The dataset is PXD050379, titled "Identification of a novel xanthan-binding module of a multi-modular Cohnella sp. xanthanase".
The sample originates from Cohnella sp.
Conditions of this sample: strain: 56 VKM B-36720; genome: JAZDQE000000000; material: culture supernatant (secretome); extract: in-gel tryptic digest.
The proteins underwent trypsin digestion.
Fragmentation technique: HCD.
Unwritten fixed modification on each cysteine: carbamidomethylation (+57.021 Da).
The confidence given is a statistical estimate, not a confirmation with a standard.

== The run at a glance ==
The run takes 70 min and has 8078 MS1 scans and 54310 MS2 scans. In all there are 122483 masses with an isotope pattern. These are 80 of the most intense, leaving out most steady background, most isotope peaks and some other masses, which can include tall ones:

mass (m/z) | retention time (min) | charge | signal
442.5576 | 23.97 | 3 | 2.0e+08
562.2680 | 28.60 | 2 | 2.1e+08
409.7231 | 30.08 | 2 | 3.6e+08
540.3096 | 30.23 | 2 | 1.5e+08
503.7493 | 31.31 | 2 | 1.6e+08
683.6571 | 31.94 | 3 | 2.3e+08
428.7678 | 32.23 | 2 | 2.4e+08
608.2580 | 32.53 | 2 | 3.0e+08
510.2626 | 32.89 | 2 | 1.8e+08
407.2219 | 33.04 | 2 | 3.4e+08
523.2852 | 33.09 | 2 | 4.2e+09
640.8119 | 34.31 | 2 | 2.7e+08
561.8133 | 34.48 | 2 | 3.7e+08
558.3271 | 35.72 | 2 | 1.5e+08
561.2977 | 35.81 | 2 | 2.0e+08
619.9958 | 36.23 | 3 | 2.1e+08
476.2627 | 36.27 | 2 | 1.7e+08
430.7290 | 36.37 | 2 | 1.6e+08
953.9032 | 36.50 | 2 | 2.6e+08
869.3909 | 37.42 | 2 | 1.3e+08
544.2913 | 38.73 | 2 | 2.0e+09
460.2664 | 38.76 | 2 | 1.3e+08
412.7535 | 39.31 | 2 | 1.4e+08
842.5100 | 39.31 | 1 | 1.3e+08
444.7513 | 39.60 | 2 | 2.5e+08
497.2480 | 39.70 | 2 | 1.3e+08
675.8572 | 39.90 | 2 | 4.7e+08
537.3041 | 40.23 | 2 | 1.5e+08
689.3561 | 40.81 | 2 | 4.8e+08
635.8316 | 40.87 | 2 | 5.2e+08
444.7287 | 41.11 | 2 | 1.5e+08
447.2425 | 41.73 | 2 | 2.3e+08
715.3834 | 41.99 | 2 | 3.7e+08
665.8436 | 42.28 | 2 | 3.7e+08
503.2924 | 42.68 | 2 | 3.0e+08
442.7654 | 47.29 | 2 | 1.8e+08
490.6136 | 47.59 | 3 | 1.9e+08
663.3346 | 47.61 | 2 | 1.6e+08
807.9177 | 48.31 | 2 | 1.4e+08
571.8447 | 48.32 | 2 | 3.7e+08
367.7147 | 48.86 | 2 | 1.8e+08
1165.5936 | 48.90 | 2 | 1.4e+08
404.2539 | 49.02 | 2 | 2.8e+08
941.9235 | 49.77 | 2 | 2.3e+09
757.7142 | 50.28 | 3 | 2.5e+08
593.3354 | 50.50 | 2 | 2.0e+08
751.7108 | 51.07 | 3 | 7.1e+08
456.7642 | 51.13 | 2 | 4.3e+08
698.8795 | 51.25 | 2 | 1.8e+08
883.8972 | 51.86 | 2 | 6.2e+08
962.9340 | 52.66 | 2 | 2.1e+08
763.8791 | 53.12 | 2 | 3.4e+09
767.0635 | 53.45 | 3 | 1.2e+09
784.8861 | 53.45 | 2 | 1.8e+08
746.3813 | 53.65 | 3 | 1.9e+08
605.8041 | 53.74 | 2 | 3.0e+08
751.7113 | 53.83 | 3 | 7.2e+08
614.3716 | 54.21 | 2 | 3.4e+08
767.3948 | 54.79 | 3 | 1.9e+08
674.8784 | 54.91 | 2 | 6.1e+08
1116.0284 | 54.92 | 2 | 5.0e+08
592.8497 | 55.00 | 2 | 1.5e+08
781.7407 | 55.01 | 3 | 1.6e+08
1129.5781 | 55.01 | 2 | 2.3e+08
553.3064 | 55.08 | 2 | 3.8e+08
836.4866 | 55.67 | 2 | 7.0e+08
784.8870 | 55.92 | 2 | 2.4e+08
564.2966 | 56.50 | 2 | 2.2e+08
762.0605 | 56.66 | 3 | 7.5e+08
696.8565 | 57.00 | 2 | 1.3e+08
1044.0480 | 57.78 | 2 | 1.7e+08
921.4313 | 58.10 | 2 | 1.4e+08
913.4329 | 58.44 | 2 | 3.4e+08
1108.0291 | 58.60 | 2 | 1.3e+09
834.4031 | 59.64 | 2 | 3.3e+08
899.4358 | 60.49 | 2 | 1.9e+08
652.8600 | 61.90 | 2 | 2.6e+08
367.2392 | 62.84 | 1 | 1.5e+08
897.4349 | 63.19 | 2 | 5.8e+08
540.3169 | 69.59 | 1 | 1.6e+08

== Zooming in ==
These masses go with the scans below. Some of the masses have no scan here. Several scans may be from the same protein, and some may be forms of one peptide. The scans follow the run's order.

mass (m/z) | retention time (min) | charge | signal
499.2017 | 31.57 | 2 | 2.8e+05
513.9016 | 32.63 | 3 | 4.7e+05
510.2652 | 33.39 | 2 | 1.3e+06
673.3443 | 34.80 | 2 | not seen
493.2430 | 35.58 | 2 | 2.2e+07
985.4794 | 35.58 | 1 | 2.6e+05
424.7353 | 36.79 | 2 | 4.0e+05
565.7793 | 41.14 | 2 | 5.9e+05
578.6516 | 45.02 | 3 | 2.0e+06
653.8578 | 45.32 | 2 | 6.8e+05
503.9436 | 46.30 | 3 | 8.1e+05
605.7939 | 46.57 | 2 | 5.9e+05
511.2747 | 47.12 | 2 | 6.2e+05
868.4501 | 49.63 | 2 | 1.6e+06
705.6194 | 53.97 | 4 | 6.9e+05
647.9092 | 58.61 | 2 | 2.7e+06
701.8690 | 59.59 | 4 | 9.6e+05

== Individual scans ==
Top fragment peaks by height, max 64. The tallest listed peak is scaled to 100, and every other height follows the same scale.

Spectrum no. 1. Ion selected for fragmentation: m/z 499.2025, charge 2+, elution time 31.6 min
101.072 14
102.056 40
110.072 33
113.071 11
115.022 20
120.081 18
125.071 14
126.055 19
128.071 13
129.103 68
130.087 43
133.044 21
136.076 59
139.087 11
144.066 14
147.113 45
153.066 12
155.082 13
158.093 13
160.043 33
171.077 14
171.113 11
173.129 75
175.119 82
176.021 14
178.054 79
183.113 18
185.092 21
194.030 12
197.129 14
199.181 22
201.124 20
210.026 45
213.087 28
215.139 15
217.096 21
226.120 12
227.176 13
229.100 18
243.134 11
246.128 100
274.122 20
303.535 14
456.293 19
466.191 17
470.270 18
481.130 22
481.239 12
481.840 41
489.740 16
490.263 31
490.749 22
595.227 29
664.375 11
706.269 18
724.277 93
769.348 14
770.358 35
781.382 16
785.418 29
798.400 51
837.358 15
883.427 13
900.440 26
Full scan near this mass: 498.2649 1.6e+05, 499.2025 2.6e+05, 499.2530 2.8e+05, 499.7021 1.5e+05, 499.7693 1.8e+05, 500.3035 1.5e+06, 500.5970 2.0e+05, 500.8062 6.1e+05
Identified fragments: y1+ (175.12), y3+ (466.19), y5+ (724.28), y6+ (837.36), b2+ (274.12), y1-NH3+ (158.09), y5-H2O+ (706.27), a1+ (133.04), a2+ (246.13), Imm-E (102.06)
Sequences that fit:
* CLEEMCR (prob. 0.85)

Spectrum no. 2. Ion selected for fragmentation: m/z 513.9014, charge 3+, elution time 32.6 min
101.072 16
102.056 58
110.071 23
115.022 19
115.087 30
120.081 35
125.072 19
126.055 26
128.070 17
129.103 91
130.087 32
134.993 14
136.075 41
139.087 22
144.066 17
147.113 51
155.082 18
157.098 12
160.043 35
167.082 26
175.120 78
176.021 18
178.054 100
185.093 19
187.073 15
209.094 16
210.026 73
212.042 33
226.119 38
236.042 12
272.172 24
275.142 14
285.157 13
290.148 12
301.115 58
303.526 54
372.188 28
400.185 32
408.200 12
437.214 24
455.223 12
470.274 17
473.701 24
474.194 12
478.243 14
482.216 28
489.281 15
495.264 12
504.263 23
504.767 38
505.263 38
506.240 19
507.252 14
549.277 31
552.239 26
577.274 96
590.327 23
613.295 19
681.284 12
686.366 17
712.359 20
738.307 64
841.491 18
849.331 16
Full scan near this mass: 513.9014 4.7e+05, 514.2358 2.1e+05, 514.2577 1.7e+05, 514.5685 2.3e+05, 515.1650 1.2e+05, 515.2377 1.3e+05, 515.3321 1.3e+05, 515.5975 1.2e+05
Identified fragments: -
Sequences that fit: not identified

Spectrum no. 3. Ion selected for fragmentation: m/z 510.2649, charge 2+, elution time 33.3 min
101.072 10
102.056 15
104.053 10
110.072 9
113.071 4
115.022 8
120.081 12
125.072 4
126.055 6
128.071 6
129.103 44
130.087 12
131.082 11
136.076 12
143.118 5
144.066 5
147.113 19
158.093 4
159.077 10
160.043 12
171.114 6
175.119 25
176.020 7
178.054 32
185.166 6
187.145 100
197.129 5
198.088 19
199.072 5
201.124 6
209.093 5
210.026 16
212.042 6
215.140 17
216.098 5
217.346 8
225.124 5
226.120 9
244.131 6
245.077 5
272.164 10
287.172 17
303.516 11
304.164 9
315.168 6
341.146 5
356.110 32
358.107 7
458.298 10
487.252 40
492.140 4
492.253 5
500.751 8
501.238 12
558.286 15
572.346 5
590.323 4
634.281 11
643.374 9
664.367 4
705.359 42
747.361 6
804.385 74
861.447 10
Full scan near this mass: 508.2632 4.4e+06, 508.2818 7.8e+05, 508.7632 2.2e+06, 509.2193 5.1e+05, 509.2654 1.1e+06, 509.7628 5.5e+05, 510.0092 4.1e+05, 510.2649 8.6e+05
Identified fragments: y1+ (175.12), y2+ (304.16), y5+ (634.28), y6+ (747.36), y7+ (804.39), b2+ (215.14), b3+ (272.16), y1-NH3+ (158.09), b2-H2O+ (197.13), a2+ (187.15), precursor-H2O++ (500.75), int LNS (315.17), Imm-E (102.06)
Sequences that fit:
* TIGLNSEER at M+1 (prob. 0.98)

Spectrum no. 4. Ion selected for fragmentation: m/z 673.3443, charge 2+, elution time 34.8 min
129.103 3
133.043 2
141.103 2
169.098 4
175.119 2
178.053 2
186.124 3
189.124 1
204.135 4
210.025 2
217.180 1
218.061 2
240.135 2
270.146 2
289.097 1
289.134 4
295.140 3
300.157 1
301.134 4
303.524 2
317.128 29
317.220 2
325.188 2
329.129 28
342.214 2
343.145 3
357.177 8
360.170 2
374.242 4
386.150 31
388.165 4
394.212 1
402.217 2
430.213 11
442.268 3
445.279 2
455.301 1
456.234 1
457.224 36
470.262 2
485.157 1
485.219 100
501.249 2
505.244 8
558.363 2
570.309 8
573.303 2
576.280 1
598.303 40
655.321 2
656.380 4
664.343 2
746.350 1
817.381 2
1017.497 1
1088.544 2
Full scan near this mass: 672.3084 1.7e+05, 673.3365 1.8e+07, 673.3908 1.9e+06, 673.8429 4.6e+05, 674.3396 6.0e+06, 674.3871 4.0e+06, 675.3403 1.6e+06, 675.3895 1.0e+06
Identified fragments: y1+ (175.12), y6+ (746.35), y7+ (817.38), y9+ (1017.50), y10+ (1088.54), y4-H2O+ (402.22), y8-NH3++ (457.22), b2-H2O+ (240.14), precursor-H2O++ (664.34)
Sequences that fit:
* EKASLAYYASSR (prob. 0.90)

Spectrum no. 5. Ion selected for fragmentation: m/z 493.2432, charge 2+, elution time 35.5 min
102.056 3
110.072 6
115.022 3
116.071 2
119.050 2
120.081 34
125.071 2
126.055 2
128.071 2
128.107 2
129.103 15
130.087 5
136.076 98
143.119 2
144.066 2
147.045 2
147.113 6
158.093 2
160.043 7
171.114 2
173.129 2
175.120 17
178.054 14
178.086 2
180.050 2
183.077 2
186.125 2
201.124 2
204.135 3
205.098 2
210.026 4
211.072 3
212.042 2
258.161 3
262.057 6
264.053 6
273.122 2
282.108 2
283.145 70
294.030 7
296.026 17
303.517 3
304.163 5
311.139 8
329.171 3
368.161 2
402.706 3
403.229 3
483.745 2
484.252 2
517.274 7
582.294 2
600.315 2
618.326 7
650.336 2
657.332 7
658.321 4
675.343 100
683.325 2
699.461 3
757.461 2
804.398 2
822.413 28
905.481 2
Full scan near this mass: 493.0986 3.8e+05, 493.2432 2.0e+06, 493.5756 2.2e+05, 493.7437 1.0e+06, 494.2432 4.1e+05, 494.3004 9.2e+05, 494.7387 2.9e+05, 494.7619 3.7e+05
Identified fragments: y1+ (175.12), y2+ (304.16), y3+ (403.23), y4+ (517.27), y5+ (618.33), y6+ (675.34), y7+ (822.41), b2+ (311.14), b3+ (368.16), y1-NH3+ (158.09), y5-H2O+ (600.32), y6-H2O+ (657.33), y6-NH3+ (658.32), y6-H2O++ (329.17), y7-H2O+ (804.40), y7-H2O++ (402.71), a2+ (283.15), int FG (205.10), int GTN (273.12), Imm-E (102.06), Imm-F (120.08), Imm-Y (136.08)
Sequences that fit:
* YFGTNVER (prob. 0.99)

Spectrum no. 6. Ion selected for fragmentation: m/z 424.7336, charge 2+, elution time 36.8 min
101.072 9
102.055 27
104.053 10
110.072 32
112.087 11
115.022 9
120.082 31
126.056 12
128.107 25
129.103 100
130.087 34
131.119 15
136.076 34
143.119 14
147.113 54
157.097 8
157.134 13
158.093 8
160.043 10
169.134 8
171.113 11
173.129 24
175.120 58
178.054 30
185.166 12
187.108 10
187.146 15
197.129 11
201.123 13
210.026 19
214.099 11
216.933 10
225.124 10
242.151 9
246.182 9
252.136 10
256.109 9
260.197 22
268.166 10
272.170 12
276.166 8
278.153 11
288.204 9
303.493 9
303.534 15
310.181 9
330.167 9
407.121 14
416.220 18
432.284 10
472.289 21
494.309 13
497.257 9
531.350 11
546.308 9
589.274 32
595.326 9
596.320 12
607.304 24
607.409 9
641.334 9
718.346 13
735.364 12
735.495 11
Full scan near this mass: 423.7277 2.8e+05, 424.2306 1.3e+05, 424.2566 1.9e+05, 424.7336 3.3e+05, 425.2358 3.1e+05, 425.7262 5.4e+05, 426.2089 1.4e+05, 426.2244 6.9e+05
Identified fragments: y1+ (147.11), y2+ (260.20), y5+ (607.30), y6+ (735.36), b2+ (242.15), b5+ (589.27), y1-H2O+ (129.10), y1-NH3+ (130.09), y6-NH3+ (718.35), b2-NH3+ (225.12), precursor-NH3++ (416.22), Imm-Q (101.07), Imm-E (102.06), Imm-M (104.05)
Sequences that fit:
* IQSEMLK (prob. 0.45)

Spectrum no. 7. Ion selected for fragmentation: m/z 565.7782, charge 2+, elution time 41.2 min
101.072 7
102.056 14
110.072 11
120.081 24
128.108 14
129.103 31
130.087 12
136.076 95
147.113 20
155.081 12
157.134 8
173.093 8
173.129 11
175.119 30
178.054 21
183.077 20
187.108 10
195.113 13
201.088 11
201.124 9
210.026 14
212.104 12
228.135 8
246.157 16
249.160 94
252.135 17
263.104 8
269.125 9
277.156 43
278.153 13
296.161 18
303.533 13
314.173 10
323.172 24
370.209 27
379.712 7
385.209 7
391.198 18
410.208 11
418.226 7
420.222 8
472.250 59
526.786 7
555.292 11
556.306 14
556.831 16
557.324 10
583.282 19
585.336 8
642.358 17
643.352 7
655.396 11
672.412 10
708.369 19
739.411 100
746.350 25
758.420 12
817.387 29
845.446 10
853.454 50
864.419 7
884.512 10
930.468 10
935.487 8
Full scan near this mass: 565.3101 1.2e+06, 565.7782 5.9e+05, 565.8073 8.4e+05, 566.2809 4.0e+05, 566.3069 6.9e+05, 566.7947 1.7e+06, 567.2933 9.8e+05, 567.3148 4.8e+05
Compared with scan 4, this peptide measures about 215.13 Da lighter. The peaks in common include scan 4's y1+, y6+ and y7+.
Identified fragments: y1+ (175.12), y4+ (420.22), y5+ (583.28), y6+ (746.35), y7+ (817.39), y8+ (930.47), b2+ (201.09), b3+ (314.17), b4+ (385.21), b2-H2O+ (183.08), b3-H2O+ (296.16), a2+ (173.09), Imm-Y (136.08)
Sequences that fit:
* [Acetyl]-ASLAYYASSR (prob. 0.80)

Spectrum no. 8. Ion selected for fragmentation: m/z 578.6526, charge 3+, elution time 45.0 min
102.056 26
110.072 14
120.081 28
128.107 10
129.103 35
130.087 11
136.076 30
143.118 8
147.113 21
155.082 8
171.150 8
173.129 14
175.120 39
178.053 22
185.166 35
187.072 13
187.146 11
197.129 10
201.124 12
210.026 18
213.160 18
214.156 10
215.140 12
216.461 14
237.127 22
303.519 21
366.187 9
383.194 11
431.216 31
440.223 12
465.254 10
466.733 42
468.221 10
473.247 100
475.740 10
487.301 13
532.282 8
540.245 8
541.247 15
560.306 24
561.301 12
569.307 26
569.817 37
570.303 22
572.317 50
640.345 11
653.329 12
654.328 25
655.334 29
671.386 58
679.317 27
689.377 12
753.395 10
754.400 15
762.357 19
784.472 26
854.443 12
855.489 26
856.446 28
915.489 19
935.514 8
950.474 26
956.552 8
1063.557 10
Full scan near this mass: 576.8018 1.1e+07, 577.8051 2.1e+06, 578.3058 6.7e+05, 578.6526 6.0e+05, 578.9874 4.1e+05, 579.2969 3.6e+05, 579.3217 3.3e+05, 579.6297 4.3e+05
Identified fragments: y1+ (175.12), y5+ (473.25), y5++ (237.13), y6+ (572.32), y7+ (671.39), y8+ (784.47), y10+ (956.55), b5+ (468.22), b7+ (679.32), b9++ (440.22), b10+ (950.47), b10++ (475.74), b11+ (1063.56), b11++ (532.28), b9-H2O++ (431.22), b10-H2O++ (466.73), Imm-H (110.07)
Sequences that fit:
* GHSVSPNVTAIVVPGSGR (prob. 0.99)

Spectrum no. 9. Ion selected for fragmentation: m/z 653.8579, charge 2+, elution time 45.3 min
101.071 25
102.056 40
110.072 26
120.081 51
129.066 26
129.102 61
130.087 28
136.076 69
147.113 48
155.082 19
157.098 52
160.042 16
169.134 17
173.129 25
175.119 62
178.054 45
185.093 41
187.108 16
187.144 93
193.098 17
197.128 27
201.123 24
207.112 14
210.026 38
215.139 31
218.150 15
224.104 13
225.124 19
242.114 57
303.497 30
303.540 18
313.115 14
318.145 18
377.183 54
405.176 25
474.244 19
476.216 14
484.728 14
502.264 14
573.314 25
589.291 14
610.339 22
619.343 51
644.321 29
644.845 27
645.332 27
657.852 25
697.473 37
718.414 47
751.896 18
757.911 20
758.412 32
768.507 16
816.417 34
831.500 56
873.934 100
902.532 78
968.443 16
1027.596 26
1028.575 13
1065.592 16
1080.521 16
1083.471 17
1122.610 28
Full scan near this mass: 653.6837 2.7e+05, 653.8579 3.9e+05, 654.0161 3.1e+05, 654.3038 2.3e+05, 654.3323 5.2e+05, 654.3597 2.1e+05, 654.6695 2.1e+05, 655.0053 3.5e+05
Identified fragments: y1+ (147.11), y2+ (218.15), y6+ (619.34), y7+ (718.41), y8+ (831.50), y9+ (902.53), y10+ (1065.59), y11+ (1122.61), b2+ (185.09), b3+ (242.11), b4+ (405.18), b5+ (476.22), y1-H2O+ (129.10), y1-NH3+ (130.09), y2-NH3+ (201.12), b3-H2O+ (224.10), a2+ (157.10), a4+ (377.18), precursor-H2O++ (644.85), Imm-Y (136.08)
Sequences that fit:
* [Delta:H(2)C(2)]-SAGYALVSSNLAK (prob. 0.75)

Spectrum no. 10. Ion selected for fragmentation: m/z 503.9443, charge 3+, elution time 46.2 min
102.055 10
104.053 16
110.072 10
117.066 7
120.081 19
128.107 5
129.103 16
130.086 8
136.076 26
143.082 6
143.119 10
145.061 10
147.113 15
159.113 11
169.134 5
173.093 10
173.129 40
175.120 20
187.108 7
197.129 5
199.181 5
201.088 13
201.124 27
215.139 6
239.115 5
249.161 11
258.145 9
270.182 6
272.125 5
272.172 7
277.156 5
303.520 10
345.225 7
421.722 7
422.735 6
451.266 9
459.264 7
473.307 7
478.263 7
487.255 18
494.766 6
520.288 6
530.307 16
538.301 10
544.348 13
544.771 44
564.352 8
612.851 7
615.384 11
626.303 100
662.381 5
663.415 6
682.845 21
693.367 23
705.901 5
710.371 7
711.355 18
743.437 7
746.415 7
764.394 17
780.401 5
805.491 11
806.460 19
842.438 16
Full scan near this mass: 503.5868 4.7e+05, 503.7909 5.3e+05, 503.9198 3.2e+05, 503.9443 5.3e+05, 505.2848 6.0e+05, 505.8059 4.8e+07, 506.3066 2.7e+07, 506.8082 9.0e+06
Identified fragments: y1+ (147.11), y5+ (473.31), y6+ (544.35), y7+ (615.38), y8+ (746.42), b2+ (239.12), b4+ (451.27), b5+ (538.30), b7+ (764.39), y1-H2O+ (129.10), y1-NH3+ (130.09), b5-H2O+ (520.29), Imm-E (102.06), Imm-M (104.05), Imm-H (110.07)
Sequences that fit:
* THLVSPEMAAAAAIK (prob. 0.99)

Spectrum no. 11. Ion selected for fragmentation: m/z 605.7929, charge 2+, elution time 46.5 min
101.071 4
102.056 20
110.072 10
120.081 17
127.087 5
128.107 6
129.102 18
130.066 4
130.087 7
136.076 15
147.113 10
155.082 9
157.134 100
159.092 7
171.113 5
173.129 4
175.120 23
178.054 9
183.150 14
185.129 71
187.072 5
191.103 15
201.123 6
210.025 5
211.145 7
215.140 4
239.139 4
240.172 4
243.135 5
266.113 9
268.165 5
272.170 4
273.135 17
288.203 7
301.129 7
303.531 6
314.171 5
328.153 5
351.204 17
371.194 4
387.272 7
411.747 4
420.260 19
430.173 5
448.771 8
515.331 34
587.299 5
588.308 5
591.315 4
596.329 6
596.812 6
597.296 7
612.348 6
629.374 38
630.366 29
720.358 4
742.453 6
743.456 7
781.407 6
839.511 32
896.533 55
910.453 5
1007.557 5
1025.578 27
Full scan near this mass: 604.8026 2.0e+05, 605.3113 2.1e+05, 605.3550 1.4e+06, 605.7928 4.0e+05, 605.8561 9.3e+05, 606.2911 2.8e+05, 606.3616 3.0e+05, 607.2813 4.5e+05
Identified fragments: y2+ (191.10), y7+ (781.41), y8+ (910.45), b2+ (301.13), b3+ (430.17), a2+ (273.14), Imm-E (102.06), Imm-F (120.08), Imm-W (159.09)
Sequences that fit:
* NWEFKSEVTA (prob. 0.25)

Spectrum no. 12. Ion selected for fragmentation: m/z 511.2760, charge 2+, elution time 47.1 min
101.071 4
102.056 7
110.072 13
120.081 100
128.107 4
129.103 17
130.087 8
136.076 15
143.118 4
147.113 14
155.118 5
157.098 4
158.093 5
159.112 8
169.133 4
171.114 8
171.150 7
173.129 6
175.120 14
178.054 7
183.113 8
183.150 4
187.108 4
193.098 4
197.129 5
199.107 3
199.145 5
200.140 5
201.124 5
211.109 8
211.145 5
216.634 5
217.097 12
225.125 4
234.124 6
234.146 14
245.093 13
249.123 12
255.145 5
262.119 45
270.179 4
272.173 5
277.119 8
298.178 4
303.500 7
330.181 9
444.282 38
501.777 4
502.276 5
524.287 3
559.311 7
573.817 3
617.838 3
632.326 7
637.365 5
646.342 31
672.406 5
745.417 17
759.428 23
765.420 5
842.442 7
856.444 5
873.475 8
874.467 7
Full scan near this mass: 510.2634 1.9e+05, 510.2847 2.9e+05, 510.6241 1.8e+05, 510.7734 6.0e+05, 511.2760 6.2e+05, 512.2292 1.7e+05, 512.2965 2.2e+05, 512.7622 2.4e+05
Identified fragments: y1+ (147.11), y2+ (234.15), y4+ (444.28), y5+ (559.31), y6+ (646.34), y7+ (759.43), y8+ (873.48), b2+ (262.12), y1-H2O+ (129.10), y1-NH3+ (130.09), y8-NH3+ (856.44), b2-NH3+ (245.09), a2+ (234.12), int IS-CO (173.13), int IS-H2O (183.11), int PI-CO (183.15), int IS (201.12), int PI (211.15), int PIS (298.18), Imm-F (120.08)
Sequences that fit:
* FNISDPISK at M+1 (prob. 0.99)

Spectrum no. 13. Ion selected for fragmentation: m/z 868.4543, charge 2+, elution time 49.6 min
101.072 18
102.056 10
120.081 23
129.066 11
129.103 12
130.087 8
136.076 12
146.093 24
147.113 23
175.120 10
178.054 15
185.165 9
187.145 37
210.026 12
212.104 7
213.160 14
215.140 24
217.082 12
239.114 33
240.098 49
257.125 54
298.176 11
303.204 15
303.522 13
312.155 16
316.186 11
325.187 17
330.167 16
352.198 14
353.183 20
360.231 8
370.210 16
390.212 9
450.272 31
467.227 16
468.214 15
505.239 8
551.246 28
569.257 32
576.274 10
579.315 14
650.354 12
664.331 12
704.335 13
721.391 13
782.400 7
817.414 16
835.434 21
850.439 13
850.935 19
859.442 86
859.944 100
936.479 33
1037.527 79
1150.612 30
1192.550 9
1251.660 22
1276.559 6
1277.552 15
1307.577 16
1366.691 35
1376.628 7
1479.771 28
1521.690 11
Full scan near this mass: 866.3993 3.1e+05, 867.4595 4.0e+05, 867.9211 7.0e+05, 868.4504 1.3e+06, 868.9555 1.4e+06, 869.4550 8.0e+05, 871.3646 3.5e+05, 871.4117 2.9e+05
Identified fragments: y1+ (147.11), y3+ (303.20), y4+ (450.27), y5+ (579.32), y6+ (650.35), y7+ (721.39), y8+ (835.43), y9+ (936.48), y10+ (1037.53), y11+ (1150.61), y12+ (1251.66), y13+ (1366.69), y14+ (1479.77), b2+ (257.13), b3+ (370.21), y1-H2O+ (129.10), y1-NH3+ (130.09), b2-H2O+ (239.11), b2-NH3+ (240.10), b3-H2O+ (352.20), b3-NH3+ (353.18), b4-H2O+ (467.23), b4-NH3+ (468.21), b5-NH3+ (569.26), b7-H2O+ (782.40), a1+ (101.07), precursor-H2O++ (859.44), int DT (217.08), int IDT-H2O (312.16), int IDT (330.17), Imm-E (102.06), Imm-F (120.08), precursor-H2O++ 13C (859.94)
Sequences that fit:
* QQIDTLTTNAAEFGVK (prob. 0.99)
Probable co-eluting peptide: TITLDCDVLQADGGTR/2 at m/z 867.92, with y1+ (175.12), b2+ (215.14), b3+ (316.19), y4+ (390.21), y5+ (505.24), y6+ (576.27), y7+ (704.34), y8+ (817.41)

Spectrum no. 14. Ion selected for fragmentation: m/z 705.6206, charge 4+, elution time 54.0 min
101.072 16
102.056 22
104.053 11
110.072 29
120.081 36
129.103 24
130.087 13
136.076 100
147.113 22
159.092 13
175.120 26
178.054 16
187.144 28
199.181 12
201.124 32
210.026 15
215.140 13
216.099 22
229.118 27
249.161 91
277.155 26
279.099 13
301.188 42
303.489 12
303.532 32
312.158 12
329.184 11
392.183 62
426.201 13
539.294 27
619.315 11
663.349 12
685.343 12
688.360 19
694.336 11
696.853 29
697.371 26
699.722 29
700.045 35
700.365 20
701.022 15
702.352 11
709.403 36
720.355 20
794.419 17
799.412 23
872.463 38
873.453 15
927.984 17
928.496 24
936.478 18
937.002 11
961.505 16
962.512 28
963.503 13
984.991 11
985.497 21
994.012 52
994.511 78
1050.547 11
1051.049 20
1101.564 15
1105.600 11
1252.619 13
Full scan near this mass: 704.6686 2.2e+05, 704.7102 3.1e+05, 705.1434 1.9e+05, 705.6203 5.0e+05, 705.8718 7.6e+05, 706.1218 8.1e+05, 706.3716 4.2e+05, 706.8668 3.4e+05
Identified fragments: y1+ (147.11), y3+ (301.19), y5+ (539.29), y7+ (709.40), y11+ (1105.60), y15++ (794.42), y17++ (872.46), y19++ (994.01), y20++ (1050.55), b2+ (277.16), b3+ (392.18), b5+ (619.32), b6+ (720.36), y1-H2O+ (129.10), y1-NH3+ (130.09), y18-NH3++ (927.98), y19-H2O++ (984.99), y19-NH3++ (985.50), b6-H2O+ (702.35), a2+ (249.16), int TI-CO (187.14), int DL-CO (201.12), int TI (215.14), int NT (216.10), int DL (229.12), int YD (279.10), int LNT (329.18), Imm-Q (101.07), Imm-E (102.06), Imm-M (104.05), Imm-H (110.07), Imm-Y (136.08), y19++ 13C (994.51), y20++ 13C (1051.05)
Sequences that fit:
* LYDLNTIDQGVVHVM[Oxidation]GPELGLTHPGK (prob. 0.99)

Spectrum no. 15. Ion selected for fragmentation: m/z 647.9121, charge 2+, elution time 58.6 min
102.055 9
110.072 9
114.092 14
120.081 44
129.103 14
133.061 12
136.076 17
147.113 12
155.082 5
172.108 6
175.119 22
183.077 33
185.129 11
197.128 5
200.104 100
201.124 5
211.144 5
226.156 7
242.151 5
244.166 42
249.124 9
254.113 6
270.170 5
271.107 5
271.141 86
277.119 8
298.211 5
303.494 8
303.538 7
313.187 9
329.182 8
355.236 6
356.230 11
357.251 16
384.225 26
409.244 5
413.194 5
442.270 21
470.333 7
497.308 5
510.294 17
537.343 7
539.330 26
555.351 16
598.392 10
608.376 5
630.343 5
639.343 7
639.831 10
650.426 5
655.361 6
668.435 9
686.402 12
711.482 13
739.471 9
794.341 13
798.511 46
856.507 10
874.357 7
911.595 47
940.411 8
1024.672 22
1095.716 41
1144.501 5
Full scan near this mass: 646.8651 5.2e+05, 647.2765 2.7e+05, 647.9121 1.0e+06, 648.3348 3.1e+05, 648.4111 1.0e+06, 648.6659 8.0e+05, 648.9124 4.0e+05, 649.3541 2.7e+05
Identified fragments: y1+ (147.11), y2+ (244.17), y3+ (357.25), y4+ (470.33), y5+ (598.39), y6+ (711.48), y7+ (798.51), y8+ (911.60), y9+ (1024.67), y10+ (1095.72), b2+ (200.10), b3+ (271.14), b4+ (384.23), b5+ (497.31), y1-H2O+ (129.10), y2-H2O+ (226.16), b2-NH3+ (183.08), b3-NH3+ (254.11), a2+ (172.11), a4+ (356.23), int AL (185.13), int LS (201.12), int IP (211.14), int IQ (242.15), int ALL (298.21), int QAL (313.19), int SIQ (329.18), int IQI (355.24), int LSIQ (442.27)
Sequences that fit:
* AQALLSIQIIPK (prob. 0.99)

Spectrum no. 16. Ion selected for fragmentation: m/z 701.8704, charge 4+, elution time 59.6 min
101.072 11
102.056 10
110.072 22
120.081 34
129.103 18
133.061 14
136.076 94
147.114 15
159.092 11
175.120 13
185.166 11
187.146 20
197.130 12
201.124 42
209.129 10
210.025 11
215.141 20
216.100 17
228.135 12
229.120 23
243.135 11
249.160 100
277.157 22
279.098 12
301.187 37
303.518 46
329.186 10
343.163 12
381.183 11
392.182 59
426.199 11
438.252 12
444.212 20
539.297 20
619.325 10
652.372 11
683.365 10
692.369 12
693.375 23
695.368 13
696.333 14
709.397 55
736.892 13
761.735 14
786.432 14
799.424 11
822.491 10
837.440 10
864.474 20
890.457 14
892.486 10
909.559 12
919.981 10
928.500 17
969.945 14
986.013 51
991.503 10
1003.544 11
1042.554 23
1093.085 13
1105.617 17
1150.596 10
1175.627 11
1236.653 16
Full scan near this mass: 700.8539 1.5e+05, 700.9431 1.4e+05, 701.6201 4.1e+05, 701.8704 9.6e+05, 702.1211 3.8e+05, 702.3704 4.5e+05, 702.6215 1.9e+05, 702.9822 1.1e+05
Identified fragments: y1+ (147.11), y3+ (301.19), y4+ (438.25), y5+ (539.30), y6+ (652.37), y7+ (709.40), y8+ (822.49), y11+ (1105.62), y12+ (1236.65), y14++ (736.89), y15++ (786.43), y17++ (864.47), y18++ (928.50), y18+++ (619.33), y19++ (986.01), y20++ (1042.55), y20+++ (695.37), y21++ (1093.09), b2+ (277.16), b3+ (392.18), b18++ (991.50), y1-H2O+ (129.10), y7-NH3+ (692.37), y18-NH3++ (919.98), a2+ (249.16), int TI-CO (187.15), int TI-H2O (197.13), int DL-CO (201.12), int TI (215.14), int NT (216.10), int LN (228.14), int DL (229.12), int EL (243.14), int YD (279.10), int LNT (329.19), int DLN (343.16), int DLNT (444.21), Imm-Q (101.07), Imm-E (102.06), Imm-H (110.07), Imm-Y (136.08), y7-NH3+ 13C (693.38)
Sequences that fit:
* LYDLNTIDQGVVHVMGPELGLTHPGK at M+1 (prob. 0.85)
* LYDLN[Deamidated]TIDQGVVHVMGPELGLTHPGK (prob. 0.10)

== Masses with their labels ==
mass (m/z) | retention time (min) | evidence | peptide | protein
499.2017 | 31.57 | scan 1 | CLEEMCR | Pitrilysin family protein (A0ABT6TH45)
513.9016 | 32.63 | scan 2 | no label | -
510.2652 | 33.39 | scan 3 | TIGLNSEER at M+1 | ABC transporter permease (A0ABT6TIX8)
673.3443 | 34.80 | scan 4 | EKASLAYYASSR | Pitrilysin family protein (A0ABT6TH45)
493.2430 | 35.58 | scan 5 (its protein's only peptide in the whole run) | YFGTNVER | Uncharacterized protein DUF4309 (A0A3D9INP4) (rests on one peptide)
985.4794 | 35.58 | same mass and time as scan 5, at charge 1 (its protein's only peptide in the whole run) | YFGTNVER | Uncharacterized protein DUF4309 (A0A3D9INP4) (rests on one peptide)
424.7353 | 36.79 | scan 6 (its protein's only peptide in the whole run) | IQSEMLK (only a guess) | LytR family transcriptional attenuator (A0A3D9KGQ7), if the peptide is right (rests on one peptide)
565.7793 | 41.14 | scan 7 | [Acetyl]-ASLAYYASSR (uncertain) | Pitrilysin family protein (A0ABT6TH45), if the peptide is right
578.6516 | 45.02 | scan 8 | GHSVSPNVTAIVVPGSGR | leuC
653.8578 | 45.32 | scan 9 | [Delta:H(2)C(2)]-SAGYALVSSNLAK (uncertain) | ABC transporter permease (A0ABT6TIX8), if the peptide is right
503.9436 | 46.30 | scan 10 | THLVSPEMAAAAAIK | leuC
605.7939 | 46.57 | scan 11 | NWEFKSEVTA (only a guess) | leuC, if the peptide is right
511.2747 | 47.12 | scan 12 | FNISDPISK at M+1 | leuC
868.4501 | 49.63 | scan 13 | QQIDTLTTNAAEFGVK | leuC
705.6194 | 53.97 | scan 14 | LYDLNTIDQGVVHVM[Oxidation]GPELGLTHPGK | leuC
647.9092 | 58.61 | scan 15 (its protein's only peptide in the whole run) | AQALLSIQIIPK | Uncharacterized protein YqgV (UPF0045/DUF77 family) (A0A3D9KK78) (rests on one peptide)
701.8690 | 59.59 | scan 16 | LYDLNTIDQGVVHVMGPELGLTHPGK at M+1 | leuC

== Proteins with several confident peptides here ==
- Scans 1 and 4: 2 peptides of Pitrilysin family protein (KB449_14315, A0ABT6TH45, Cohnella hashimotonis). These scans cover residues 148-154 and 286-297 of its 419 residues. Scan 7 may belong here too.
- Scans 8, 10, 12, 13, 14 and 16: 5 peptides of 3-isopropylmalate dehydratase large subunit (leuC, A0ABT6TGW5, Cohnella hashimotonis). These scans cover residues 72-122, 364-381 and 442-456 of its 473 residues. Scan 11 may belong here too.